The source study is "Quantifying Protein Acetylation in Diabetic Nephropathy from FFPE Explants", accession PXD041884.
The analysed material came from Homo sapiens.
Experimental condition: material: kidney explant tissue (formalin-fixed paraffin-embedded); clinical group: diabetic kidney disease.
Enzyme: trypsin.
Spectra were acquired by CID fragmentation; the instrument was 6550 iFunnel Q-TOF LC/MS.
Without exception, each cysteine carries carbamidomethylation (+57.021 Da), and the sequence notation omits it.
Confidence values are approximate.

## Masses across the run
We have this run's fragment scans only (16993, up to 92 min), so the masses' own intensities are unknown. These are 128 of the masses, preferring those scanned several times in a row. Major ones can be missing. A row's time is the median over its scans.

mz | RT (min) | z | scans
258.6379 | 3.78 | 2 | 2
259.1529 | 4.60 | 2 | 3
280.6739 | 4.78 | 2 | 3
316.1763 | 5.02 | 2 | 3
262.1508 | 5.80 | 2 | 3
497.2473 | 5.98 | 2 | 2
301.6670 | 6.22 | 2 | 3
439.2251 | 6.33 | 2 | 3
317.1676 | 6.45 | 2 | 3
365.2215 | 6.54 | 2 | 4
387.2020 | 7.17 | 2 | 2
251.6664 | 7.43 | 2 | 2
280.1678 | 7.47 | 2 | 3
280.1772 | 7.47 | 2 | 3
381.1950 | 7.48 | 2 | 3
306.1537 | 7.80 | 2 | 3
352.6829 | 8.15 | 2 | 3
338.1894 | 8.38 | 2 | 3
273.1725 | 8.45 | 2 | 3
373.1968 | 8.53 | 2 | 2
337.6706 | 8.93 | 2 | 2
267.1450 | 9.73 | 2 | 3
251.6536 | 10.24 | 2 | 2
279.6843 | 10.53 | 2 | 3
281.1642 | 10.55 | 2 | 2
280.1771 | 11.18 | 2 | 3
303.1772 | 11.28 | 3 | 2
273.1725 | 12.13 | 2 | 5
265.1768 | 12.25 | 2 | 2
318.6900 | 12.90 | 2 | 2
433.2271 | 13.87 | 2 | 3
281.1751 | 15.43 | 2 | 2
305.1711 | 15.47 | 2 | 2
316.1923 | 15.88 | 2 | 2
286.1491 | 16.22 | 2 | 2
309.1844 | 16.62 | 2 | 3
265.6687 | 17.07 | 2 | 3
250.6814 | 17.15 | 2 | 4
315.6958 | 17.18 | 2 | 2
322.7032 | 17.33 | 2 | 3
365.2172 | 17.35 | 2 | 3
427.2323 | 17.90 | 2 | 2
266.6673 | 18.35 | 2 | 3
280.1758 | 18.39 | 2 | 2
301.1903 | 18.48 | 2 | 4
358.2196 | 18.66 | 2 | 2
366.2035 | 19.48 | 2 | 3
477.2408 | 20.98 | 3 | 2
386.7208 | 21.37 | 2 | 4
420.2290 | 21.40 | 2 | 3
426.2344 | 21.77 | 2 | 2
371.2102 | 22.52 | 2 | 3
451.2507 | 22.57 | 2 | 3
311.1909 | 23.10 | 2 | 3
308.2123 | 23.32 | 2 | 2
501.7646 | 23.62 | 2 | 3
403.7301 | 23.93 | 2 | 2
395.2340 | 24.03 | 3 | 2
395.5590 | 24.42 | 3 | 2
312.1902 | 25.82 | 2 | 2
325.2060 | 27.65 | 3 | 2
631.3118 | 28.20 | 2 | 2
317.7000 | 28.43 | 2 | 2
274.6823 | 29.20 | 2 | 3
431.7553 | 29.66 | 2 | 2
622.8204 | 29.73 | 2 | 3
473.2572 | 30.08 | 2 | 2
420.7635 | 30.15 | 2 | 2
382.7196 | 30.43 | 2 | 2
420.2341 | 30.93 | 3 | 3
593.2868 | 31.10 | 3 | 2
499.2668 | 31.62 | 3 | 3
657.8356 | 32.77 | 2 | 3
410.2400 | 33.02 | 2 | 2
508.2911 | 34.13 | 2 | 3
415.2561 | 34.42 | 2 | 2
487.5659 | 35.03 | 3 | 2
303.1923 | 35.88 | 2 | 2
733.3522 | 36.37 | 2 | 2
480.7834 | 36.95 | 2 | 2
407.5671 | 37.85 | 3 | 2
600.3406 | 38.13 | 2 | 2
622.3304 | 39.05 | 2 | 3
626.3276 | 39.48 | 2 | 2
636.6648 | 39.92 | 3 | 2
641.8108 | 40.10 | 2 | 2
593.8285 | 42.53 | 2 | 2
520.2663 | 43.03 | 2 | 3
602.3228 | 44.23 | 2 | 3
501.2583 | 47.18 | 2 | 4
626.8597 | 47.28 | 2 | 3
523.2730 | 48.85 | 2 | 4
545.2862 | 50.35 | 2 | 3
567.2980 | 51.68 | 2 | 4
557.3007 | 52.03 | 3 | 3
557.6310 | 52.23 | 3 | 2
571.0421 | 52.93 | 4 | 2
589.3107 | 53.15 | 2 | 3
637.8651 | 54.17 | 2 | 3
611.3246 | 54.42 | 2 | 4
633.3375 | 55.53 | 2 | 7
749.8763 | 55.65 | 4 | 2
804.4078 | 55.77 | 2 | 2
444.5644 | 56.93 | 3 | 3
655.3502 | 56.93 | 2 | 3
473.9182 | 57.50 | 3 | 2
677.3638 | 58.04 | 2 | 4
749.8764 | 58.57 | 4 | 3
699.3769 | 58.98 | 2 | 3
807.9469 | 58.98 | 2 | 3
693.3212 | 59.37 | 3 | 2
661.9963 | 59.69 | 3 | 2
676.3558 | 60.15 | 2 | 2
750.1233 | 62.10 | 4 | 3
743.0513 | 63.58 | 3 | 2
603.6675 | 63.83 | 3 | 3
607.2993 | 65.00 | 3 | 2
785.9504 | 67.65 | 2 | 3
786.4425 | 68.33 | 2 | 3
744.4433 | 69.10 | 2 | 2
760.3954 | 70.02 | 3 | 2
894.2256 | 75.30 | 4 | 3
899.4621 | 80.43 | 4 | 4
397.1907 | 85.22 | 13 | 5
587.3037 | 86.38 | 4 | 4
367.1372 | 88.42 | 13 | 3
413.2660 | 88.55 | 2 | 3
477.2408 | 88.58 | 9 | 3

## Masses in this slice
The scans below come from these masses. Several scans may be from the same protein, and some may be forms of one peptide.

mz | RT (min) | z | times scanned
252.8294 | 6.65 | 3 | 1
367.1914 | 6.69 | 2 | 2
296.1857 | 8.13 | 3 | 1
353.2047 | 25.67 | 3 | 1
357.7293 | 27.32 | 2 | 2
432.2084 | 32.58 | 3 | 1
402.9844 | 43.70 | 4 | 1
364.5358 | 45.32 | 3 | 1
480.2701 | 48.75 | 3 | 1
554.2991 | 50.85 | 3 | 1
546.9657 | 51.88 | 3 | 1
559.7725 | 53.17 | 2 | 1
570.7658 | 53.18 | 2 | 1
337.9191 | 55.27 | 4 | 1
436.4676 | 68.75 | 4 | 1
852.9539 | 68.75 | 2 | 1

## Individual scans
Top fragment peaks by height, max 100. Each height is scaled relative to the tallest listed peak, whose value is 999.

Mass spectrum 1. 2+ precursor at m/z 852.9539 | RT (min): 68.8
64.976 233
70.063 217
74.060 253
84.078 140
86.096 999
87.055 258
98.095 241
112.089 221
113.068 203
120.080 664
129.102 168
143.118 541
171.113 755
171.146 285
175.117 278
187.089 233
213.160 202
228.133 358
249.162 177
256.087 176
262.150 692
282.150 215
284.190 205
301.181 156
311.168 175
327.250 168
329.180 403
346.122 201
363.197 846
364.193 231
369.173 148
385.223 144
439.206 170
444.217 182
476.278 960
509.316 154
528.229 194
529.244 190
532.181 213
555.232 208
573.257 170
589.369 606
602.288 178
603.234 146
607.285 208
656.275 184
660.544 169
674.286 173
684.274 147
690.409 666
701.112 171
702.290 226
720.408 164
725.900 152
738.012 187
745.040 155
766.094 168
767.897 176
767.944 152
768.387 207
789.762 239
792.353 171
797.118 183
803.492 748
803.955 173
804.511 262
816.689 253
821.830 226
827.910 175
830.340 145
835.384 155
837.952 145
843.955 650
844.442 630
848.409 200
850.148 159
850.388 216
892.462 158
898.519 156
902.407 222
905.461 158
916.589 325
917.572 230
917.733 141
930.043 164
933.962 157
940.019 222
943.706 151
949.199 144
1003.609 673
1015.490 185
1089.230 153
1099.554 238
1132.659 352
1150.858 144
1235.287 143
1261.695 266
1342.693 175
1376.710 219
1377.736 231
Peptide call: GLGTDEESILTLLTSR
Match probability: 99%
Protein: Annexin A5 (ANXA5, P08758)
Peaks accounted for: {"74.06": "immonium T", "86.10": "immonium L/I", "143.12": "a2", "171.11": "b2", "175.12": "y1", "228.13": "b3", "262.15": "y2", "311.17": "b4-H2O", "329.18": "b4", "346.12": "int. TDE", "363.20": "y3", "476.28": "y4", "555.23": "b6-H2O", "573.26": "b6", "589.37": "y5", "684.27": "b7-H2O", "690.41": "y6", "702.29": "b7", "767.90": "y14^2+", "803.49": "y7", "843.96": "p-H2O^2+", "844.44": "p-NH3^2+", "902.41": "b9", "916.59": "y8", "1003.61": "y9", "1015.49": "b10", "1132.66": "y10", "1261.70": "y11", "1342.69": "b13", "1376.71": "y12"}

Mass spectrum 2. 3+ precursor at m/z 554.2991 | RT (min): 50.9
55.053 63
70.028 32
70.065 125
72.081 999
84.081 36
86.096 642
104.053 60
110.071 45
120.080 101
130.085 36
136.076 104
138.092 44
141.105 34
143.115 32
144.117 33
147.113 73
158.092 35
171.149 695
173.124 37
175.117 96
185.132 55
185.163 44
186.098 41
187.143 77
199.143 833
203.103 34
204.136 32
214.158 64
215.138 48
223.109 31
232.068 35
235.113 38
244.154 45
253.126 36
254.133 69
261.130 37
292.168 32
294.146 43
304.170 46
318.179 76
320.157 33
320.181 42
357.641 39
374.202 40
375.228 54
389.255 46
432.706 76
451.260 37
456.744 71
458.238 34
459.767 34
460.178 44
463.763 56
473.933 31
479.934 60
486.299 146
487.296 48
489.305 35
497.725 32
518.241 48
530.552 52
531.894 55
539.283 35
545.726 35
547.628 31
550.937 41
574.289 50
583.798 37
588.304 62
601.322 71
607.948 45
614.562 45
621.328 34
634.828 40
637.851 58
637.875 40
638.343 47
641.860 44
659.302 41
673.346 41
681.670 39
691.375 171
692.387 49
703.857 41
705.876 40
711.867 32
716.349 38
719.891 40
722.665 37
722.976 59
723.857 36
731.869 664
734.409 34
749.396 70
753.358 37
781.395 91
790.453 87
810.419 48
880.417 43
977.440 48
Peptide call: not identified

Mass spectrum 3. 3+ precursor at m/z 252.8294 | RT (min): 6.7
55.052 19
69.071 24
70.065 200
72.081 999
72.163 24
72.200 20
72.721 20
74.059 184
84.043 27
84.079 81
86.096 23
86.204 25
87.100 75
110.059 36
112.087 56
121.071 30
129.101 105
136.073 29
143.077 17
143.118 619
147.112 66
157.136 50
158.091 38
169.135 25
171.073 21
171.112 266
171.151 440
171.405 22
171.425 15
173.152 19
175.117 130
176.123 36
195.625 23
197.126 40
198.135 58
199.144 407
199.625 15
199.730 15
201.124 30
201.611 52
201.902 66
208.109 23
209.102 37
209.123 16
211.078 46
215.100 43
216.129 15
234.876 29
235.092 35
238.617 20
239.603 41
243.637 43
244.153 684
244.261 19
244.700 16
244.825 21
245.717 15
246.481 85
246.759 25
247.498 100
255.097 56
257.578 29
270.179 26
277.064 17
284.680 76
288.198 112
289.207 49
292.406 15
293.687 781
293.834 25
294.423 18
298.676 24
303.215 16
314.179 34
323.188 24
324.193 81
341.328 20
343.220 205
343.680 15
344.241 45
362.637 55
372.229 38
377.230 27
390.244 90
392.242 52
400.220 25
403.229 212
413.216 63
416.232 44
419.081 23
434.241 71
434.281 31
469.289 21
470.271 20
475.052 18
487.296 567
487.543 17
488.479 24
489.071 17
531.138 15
Peptide call: AVVPSKR
Match probability: 99%
Protein: Heterogeneous nuclear ribonucleoproteins C1/C2 (HNRNPC, P07910) (or a close relative)
Peaks accounted for: {"70.07": "immonium P", "72.08": "immonium V", "112.09": "immonium R-NH3", "143.12": "a2", "158.09": "y1-NH3", "171.11": "b2", "171.15": "int. VV-CO", "175.12": "y1", "176.12": "y1 isotope", "195.63": "y3^2+", "197.13": "int. VP", "199.14": "int. VV", "244.15": "y4^2+", "270.18": "b3", "284.68": "y5-H2O^2+", "293.69": "y5^2+", "303.22": "y2", "343.22": "y6^2+", "372.23": "y3-H2O", "390.24": "y3", "469.29": "y4-H2O", "470.27": "y4-NH3", "487.30": "y4"}

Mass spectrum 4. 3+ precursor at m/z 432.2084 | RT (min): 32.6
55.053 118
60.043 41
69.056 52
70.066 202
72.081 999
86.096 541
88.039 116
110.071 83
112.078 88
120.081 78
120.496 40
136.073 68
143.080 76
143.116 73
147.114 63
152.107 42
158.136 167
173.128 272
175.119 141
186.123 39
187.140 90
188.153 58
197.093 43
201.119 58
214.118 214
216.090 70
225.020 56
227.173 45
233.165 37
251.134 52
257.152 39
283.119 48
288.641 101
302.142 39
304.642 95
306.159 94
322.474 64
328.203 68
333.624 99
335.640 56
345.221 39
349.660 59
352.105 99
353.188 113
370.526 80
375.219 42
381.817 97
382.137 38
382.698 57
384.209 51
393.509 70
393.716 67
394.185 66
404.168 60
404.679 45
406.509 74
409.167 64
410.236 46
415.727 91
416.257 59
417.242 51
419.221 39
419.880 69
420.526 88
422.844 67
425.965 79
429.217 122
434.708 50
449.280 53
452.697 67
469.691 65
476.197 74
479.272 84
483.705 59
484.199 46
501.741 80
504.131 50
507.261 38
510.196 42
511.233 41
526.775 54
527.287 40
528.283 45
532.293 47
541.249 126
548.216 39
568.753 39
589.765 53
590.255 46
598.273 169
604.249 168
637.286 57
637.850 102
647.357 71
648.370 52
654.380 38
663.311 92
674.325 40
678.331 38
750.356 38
Peptide call: no reliable match

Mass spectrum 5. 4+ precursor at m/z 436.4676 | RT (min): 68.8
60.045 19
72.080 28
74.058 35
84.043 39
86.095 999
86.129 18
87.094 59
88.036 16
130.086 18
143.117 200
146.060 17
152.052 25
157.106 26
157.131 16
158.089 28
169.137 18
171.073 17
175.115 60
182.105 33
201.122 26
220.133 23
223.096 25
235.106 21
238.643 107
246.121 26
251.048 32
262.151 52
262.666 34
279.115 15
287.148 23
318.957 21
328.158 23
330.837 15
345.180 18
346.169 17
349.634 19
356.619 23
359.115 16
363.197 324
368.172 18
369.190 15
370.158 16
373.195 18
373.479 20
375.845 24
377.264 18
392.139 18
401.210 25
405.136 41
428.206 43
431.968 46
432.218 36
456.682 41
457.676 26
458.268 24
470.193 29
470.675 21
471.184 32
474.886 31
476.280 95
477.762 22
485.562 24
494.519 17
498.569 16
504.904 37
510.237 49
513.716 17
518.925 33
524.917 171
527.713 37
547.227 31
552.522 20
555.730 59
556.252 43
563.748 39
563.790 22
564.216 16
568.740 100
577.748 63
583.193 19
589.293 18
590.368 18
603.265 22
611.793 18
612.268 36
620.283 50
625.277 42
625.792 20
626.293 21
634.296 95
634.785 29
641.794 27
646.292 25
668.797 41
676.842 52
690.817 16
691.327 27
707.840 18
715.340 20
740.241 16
Peptide call: GLGTDEESILTLLTSR with a calcium ion in place of two protons (+37.947 Da); the site is not settled
Match probability: 40%
Protein: Annexin A5 (ANXA5, P08758), if the peptide is right
Peaks accounted for: {"60.05": "immonium S", "84.04": "immonium E-H2O", "86.10": "immonium L/I", "143.12": "a2", "182.11": "y3^2+", "201.12": "int. SI", "238.64": "y4^2+", "262.15": "y2", "346.17": "y3-NH3", "363.20": "y3", "431.97": "p-H2O^4+", "432.22": "p-NH3^4+", "458.27": "y4-H2O", "476.28": "y4", "707.84": "y12^2+", "740.24": "b7"}

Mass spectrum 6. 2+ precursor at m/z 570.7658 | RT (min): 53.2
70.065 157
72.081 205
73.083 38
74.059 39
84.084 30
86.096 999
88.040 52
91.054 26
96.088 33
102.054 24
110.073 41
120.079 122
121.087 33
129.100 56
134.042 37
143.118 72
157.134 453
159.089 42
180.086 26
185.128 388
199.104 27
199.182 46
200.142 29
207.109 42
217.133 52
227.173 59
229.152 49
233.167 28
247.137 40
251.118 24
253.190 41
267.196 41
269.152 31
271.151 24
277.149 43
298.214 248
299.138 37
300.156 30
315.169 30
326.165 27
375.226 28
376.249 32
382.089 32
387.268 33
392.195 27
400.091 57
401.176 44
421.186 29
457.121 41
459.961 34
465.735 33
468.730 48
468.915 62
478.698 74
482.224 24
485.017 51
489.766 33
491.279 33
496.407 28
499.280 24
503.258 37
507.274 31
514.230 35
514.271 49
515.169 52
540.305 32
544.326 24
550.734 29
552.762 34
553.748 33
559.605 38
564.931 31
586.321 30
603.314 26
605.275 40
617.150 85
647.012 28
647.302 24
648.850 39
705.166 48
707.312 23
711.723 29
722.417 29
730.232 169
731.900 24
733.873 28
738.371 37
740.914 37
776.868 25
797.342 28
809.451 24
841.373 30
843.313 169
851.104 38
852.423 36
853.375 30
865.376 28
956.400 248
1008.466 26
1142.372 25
Peptide call: ALLLLCGEDD + a sodium ion in place of a proton (+21.982 Da) (site open)
Match probability: 90%
Protein: Annexin A5 (ANXA5, P08758)
Peaks accounted for: {"86.10": "immonium L/I", "88.04": "immonium D", "157.13": "a2", "185.13": "b2", "298.21": "b3", "382.09": "y3-H2O", "400.09": "y3", "457.12": "y4", "617.15": "y5", "730.23": "y6", "843.31": "y7", "956.40": "y8"}

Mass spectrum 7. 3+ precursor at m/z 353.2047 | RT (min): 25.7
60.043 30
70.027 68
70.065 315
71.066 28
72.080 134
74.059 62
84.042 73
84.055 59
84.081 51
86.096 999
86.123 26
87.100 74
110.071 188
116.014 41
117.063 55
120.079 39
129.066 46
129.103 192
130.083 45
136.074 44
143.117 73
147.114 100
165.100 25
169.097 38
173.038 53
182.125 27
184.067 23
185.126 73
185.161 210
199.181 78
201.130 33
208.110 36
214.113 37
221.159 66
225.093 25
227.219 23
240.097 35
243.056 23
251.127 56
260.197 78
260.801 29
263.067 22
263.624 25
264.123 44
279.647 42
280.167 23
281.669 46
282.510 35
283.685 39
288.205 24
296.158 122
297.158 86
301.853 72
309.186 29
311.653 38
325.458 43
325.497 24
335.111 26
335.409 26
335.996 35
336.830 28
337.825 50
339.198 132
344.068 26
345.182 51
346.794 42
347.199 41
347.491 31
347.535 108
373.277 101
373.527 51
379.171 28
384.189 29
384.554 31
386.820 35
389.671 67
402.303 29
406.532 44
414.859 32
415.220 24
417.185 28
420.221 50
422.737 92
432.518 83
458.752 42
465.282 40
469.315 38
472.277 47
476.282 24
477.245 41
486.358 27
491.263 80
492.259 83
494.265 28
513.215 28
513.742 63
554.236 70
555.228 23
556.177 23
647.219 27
Peptide call: no peptide assigned

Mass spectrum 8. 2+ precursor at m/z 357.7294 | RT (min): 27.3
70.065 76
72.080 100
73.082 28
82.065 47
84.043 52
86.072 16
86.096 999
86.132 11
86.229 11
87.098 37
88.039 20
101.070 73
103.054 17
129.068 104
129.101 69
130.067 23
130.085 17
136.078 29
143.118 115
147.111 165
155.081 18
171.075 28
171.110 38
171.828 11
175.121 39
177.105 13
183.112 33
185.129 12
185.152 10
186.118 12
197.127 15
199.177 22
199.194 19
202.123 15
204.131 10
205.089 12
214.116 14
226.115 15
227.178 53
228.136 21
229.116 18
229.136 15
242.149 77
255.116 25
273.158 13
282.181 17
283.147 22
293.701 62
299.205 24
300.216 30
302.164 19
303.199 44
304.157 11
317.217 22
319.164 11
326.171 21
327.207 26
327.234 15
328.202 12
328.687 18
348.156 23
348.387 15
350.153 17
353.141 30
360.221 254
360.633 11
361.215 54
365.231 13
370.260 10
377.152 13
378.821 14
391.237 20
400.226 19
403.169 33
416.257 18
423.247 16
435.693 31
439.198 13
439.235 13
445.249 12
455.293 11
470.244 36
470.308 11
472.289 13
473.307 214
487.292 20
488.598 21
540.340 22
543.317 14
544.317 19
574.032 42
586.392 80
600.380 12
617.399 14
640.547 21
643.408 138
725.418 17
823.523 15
Peptide call: AGLIGGVK
Match probability: 99%
Protein: Aromatic-L-amino-acid decarboxylase (DDC, P20711)
Peaks accounted for: {"72.08": "immonium V", "86.10": "immonium L/I", "87.10": "immonium L/I isotope", "101.07": "a2", "129.07": "b2", "129.10": "y1-H2O", "130.09": "y1-NH3", "147.11": "y1", "228.14": "int. IGG", "242.15": "b3", "293.70": "y6^2+", "303.20": "y3", "360.22": "y4", "473.31": "y5", "586.39": "y6", "643.41": "y7"}

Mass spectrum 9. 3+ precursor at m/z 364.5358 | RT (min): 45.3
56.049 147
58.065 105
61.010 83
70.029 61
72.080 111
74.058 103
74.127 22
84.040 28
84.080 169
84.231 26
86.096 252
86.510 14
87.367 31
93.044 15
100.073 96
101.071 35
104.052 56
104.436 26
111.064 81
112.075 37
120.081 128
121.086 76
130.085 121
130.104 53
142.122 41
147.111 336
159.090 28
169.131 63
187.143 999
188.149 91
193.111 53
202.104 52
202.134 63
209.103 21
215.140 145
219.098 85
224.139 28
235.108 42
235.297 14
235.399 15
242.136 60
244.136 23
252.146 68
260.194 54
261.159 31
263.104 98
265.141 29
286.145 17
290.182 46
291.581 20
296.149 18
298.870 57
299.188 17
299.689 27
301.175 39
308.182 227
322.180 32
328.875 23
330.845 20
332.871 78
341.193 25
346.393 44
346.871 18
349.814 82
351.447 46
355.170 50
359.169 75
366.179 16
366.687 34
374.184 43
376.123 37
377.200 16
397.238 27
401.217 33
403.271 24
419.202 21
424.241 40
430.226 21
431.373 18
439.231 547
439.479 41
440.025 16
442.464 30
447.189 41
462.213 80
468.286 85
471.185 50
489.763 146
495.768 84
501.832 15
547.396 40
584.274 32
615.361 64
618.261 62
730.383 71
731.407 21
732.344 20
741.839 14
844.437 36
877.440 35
Peptide call: TIFDFHAIK
Match probability: 99%
Protein: Phosphoglucomutase-like protein 5 (PGM5, Q15124)
Peaks accounted for: {"74.06": "y1^2+", "84.08": "immonium K-NH3", "86.10": "immonium L/I", "120.08": "immonium F", "130.09": "y1-NH3", "147.11": "y1", "187.14": "a2", "209.10": "int. HA", "215.14": "b2", "260.19": "y2", "261.16": "int. IF", "308.18": "y5^2+", "430.23": "y7-H2O^2+", "439.23": "y7^2+", "468.29": "y4", "495.77": "y8^2+", "615.36": "y5", "730.38": "y6", "877.44": "y7"}

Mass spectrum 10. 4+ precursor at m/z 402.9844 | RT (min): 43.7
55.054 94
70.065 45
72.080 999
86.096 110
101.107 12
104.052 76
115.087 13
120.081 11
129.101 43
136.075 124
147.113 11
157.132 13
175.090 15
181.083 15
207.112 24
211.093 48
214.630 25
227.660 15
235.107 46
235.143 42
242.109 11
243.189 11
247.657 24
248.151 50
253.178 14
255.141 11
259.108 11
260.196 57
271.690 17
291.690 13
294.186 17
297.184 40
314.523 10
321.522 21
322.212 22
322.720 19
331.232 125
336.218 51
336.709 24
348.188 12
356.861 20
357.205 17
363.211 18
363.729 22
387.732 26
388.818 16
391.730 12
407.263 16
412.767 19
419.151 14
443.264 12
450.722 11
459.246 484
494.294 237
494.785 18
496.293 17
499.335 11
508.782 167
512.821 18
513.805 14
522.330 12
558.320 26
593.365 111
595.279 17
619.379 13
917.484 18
Peptide call: RK(+14.02)TVTAMDVVYALK
Match probability: 80%
Alternative assignments: R(+14.02)KTVTAMDVVYALK (5%)
These differ only in where the modification sits.
Protein: Histone H4 (H4C1, P62805)
Peaks accounted for under the best match: {"72.08": "immonium V", "86.10": "immonium L/I", "101.11": "immonium K", "104.05": "immonium M", "129.10": "y1-H2O", "136.08": "immonium Y", "147.11": "y1", "207.11": "int. YA-CO", "235.11": "int. YA", "260.20": "y2", "291.69": "b5-H2O^2+", "297.18": "y5^2+", "331.23": "y3", "336.22": "b6^2+", "459.25": "b8^2+", "494.29": "y4", "499.34": "b4", "508.78": "b9^2+", "558.32": "b10^2+", "593.37": "y5", "917.48": "b8"}

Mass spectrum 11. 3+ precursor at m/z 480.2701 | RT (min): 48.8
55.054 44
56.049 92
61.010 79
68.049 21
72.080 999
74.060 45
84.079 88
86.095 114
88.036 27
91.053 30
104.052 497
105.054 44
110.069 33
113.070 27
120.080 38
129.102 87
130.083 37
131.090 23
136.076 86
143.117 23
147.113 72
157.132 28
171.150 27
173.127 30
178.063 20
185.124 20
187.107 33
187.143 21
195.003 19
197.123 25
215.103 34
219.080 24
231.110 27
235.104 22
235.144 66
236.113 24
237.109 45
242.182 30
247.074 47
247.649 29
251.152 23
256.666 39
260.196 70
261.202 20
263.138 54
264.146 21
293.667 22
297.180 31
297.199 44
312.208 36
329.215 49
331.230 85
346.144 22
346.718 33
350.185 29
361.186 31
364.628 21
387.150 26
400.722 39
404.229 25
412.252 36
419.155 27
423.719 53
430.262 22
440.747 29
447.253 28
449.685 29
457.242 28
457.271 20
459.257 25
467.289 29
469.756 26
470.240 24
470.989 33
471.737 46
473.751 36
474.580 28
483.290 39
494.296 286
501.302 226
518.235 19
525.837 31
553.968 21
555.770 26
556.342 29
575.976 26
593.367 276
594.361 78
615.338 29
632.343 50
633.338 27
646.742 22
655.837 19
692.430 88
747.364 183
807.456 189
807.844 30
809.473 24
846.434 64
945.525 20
Peptide call: KTVTAMDVVYALK
Match probability: 99%
Protein: Histone H4 (H4C1, P62805)
Peaks accounted for: {"72.08": "immonium V", "74.06": "y1^2+", "86.10": "immonium L/I", "104.05": "immonium M", "129.10": "y1-H2O", "130.08": "y1-NH3", "136.08": "immonium Y", "147.11": "y1", "187.11": "int. DV-CO", "215.10": "int. DV", "219.08": "int. MD-CO", "235.10": "int. YA", "235.14": "int. VY-CO", "247.07": "int. MD", "247.65": "y4^2+", "251.15": "b5^2+", "260.20": "y2", "263.14": "int. VY", "297.18": "y5^2+", "329.22": "b3", "331.23": "y3", "346.72": "y6^2+", "404.23": "y7^2+", "412.25": "b4-H2O", "419.16": "int. TAMD", "423.72": "b8^2+", "430.26": "b4", "469.76": "y8^2+", "483.29": "b5-H2O", "494.30": "y4", "501.30": "b5", "593.37": "y5", "632.34": "b6", "692.43": "y6", "747.36": "b7", "807.46": "y7", "846.43": "b8"}

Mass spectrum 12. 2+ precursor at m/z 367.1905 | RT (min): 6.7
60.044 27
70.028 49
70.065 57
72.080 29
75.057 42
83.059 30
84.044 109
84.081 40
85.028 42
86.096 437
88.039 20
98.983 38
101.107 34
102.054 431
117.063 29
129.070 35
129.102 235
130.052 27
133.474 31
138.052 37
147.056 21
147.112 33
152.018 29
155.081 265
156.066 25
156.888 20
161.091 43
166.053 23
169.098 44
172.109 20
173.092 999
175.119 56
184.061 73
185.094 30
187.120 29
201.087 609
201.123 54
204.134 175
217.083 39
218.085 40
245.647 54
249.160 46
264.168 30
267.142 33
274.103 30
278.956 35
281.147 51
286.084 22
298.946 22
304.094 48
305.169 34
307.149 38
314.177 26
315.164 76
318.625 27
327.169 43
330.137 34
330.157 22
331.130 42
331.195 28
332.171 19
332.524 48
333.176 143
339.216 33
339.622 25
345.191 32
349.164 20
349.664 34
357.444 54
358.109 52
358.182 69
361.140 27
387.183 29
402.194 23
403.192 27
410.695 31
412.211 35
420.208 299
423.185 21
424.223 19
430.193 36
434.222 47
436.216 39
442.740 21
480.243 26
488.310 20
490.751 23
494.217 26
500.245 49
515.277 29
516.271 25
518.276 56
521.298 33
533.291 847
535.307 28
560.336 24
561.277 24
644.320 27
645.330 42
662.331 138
Peptide call: AELSEGK
Match probability: 99%
Protein: Tropomyosin alpha-1 chain (TPM1, P09493)
Peaks accounted for: {"60.04": "immonium S", "84.04": "immonium E-H2O", "84.08": "immonium K-NH3", "86.10": "immonium L/I", "101.11": "immonium K", "102.05": "immonium E", "129.10": "y1-H2O", "147.11": "y1", "173.09": "a2", "201.09": "b2", "201.12": "int. LS", "204.13": "y2", "217.08": "int. SE", "274.10": "int. SEG", "315.16": "y3-H2O", "333.18": "y3", "358.18": "p-H2O^2+", "402.19": "y4-H2O", "420.21": "y4", "515.28": "y5-H2O", "533.29": "y5", "644.32": "y6-H2O", "662.33": "y6"}

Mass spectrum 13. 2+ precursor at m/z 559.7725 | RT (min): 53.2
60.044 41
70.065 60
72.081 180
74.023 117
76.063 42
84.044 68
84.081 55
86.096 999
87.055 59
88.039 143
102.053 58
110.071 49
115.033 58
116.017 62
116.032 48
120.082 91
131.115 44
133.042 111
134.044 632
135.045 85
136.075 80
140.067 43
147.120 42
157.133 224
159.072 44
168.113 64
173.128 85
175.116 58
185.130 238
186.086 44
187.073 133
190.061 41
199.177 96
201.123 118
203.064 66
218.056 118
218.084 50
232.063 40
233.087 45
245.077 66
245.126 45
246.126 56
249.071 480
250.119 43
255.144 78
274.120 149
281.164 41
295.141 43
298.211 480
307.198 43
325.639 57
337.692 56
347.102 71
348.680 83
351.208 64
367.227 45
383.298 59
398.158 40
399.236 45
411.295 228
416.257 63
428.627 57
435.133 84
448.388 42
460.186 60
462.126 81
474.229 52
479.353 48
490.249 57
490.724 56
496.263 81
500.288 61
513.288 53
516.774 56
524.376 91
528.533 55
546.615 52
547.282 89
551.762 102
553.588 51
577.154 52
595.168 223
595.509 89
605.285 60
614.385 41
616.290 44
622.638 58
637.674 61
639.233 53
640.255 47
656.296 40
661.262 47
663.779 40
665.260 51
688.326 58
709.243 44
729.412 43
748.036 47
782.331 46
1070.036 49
Against scan 6, the neutral mass is about 21.99 Da lighter. Recurring here: that scan's b2 and b3. Moved by the same mass: that scan's y4 to 435.13, y5 to 595.17.
Peptide call: ALLLLCGEDD
Match probability: 99%
Protein: Annexin A5 (ANXA5, P08758)
Peaks accounted for: {"84.04": "immonium E-H2O", "86.10": "immonium L/I", "88.04": "immonium D", "102.05": "immonium E", "116.03": "y1-H2O", "133.04": "immonium C(cam)", "134.04": "y1", "135.05": "y1 isotope", "157.13": "a2", "185.13": "b2", "187.07": "int. GE", "218.06": "int. CG", "245.08": "int. ED", "246.13": "int. LC-CO", "249.07": "y2", "274.12": "int. LC", "298.21": "b3", "347.10": "int. CGE", "383.30": "a4", "411.30": "b4", "435.13": "y4", "460.19": "int. LCGE", "462.13": "int. CGED", "500.29": "int. LLLC", "524.38": "b5", "577.15": "y5-H2O", "595.17": "y5"}

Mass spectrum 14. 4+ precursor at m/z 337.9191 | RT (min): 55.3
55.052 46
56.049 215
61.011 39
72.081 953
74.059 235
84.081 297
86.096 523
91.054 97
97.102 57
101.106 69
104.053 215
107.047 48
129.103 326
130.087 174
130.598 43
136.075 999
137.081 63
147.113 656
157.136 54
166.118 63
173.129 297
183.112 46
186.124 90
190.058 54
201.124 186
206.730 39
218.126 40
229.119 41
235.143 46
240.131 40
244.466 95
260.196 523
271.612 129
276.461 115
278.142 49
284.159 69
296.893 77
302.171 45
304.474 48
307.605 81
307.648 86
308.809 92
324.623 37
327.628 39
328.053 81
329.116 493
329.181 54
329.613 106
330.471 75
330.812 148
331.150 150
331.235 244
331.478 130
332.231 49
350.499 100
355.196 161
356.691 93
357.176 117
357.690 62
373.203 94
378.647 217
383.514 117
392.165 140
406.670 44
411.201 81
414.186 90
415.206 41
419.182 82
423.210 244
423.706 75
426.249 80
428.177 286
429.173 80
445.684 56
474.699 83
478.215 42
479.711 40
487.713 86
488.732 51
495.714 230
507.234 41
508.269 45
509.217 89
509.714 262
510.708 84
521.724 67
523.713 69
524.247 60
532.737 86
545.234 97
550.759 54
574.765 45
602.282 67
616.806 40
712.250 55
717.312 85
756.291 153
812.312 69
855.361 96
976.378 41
Relative to scan 11, the neutral mass is about 90.14 Da lighter. The peaks in common include scan 11's y1, y1^2+, y2 and y3. Shifted by that mass: that scan's b8 to 756.29 (b7 here).
Peptide call: TVTAMDVVYALK plus a calcium ion in place of two protons (+37.947 Da), site not determined
Match probability: 90%
Protein: Histone H4 (H4C1, P62805)
Peaks accounted for: {"72.08": "immonium V", "74.06": "y1^2+", "84.08": "immonium K-NH3", "86.10": "immonium L/I", "101.11": "immonium K", "104.05": "immonium M", "129.10": "y1-H2O", "130.09": "y1-NH3", "136.08": "immonium Y", "137.08": "immonium Y isotope", "147.11": "y1", "166.12": "y3^2+", "173.13": "a2", "183.11": "b2-H2O", "201.12": "b2", "260.20": "y2", "284.16": "b3-H2O", "302.17": "b3", "331.24": "y3", "355.20": "b4-H2O", "373.20": "b4", "423.21": "y7^2+", "488.73": "y8^2+", "524.25": "y9^2+", "574.77": "y10^2+", "756.29": "b7", "855.36": "b8"}

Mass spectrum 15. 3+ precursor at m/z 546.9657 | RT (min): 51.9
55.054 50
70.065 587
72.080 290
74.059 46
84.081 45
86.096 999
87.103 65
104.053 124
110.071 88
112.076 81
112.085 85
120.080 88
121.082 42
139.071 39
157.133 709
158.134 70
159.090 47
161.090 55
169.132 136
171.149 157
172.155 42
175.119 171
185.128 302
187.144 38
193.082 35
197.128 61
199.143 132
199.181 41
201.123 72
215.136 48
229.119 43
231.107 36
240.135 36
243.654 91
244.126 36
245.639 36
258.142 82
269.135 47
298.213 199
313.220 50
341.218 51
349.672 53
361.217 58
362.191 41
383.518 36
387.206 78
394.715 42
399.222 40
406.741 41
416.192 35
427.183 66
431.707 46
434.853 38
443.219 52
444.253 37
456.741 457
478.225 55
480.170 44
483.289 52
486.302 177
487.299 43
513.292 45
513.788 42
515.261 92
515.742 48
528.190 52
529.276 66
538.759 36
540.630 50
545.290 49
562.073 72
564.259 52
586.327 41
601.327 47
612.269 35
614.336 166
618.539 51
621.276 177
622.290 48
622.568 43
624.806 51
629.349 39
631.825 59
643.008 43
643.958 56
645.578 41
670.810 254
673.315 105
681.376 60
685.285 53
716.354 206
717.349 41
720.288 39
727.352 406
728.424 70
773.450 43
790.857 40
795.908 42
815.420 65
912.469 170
Peptide call: VVGMVGALPVDDPTLR
Match probability: 99%
Protein: N-acetyltransferase 8 (NAT8, Q9UHE5)
Peaks accounted for: {"70.07": "immonium P", "72.08": "immonium V", "74.06": "immonium T", "86.10": "immonium L/I", "104.05": "immonium M", "112.09": "immonium R-NH3", "157.13": "int. AL-CO", "169.13": "int. PV-CO", "171.15": "a2", "172.16": "a2 isotope", "175.12": "y1", "185.13": "int. AL", "187.14": "int. TL-CO", "197.13": "int. PV", "199.14": "b2", "215.14": "int. TL", "243.65": "y4^2+", "341.22": "int. VGAL", "349.67": "y6-H2O^2+", "387.21": "b4", "427.18": "int. PVDD", "456.74": "y8^2+", "486.30": "y4", "601.33": "y5", "614.34": "b7", "716.35": "y6", "815.42": "y7", "912.47": "y8"}

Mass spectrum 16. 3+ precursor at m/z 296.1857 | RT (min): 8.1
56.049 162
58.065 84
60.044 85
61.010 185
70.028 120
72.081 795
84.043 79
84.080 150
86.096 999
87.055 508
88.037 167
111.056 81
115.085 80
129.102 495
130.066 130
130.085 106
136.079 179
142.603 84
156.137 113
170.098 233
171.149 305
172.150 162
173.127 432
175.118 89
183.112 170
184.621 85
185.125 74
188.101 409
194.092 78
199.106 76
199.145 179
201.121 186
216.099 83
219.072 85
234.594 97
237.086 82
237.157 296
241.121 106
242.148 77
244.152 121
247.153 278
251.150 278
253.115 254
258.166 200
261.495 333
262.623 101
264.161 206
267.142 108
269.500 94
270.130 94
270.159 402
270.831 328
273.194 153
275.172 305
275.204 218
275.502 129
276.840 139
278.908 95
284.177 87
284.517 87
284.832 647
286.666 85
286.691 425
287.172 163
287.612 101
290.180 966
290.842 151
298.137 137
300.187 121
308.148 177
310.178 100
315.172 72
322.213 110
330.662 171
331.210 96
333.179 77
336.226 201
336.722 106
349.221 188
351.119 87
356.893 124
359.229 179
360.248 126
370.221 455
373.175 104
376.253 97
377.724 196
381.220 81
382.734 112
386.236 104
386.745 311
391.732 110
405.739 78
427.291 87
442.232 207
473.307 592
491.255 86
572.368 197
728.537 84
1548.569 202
Peptide call: NTVVPTKK
Match probability: 90%
Protein: Endoplasmic reticulum chaperone BiP (HSPA5, P11021)
Peaks accounted for: {"72.08": "immonium V", "84.08": "immonium K-NH3", "87.06": "a1", "129.10": "y1-H2O", "130.09": "y1-NH3", "188.10": "a2", "216.10": "b2", "237.16": "y4^2+", "258.17": "y7^3+", "275.20": "y2", "286.69": "y5^2+", "287.17": "a3", "290.18": "p-H2O^3+", "298.14": "b3-NH3", "315.17": "b3", "336.23": "y6^2+", "359.23": "y3-NH3", "376.25": "y3", "386.75": "y7^2+", "473.31": "y4", "572.37": "y5"}

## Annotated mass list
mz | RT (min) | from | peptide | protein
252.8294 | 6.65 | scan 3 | AVVPSKR | HNRNPC (or a close relative)
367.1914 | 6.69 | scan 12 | AELSEGK | TPM1
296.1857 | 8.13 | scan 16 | NTVVPTKK | HSPA5
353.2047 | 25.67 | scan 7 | unknown | -
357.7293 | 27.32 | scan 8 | AGLIGGVK | DDC
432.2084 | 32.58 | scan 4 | unknown | -
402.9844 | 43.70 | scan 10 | RK(+14.02)TVTAMDVVYALK (site uncertain) | H4C1
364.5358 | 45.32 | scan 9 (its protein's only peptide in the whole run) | TIFDFHAIK | PGM5 (rests on one peptide)
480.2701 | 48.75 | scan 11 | KTVTAMDVVYALK | H4C1
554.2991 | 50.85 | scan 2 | unknown | -
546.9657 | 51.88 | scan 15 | VVGMVGALPVDDPTLR | NAT8
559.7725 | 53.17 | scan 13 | ALLLLCGEDD | ANXA5
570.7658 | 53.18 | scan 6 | ALLLLCGEDD plus a sodium ion in place of a proton (+21.982 Da), site not determined | ANXA5
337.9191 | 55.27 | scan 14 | TVTAMDVVYALK and a calcium ion in place of two protons (+37.947 Da), position not fixed by the fragments | H4C1
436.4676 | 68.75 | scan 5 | GLGTDEESILTLLTSR and a calcium ion in place of two protons (+37.947 Da), position not fixed by the fragments (only a guess) | ANXA5, if the peptide is right
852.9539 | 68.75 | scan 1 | GLGTDEESILTLLTSR | ANXA5

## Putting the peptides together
- Scans 1, 6 and 13: 2 peptides of Annexin A5 (ANXA5, P08758). These scans cover residues 30-45 and 311-320 of its 320 residues. Scan 5 may belong here too.
- Scans 10, 11 and 14: 3 peptides of Histone H4 (H4C1, P62805). These scans cover residues 79-92 of its 103 residues.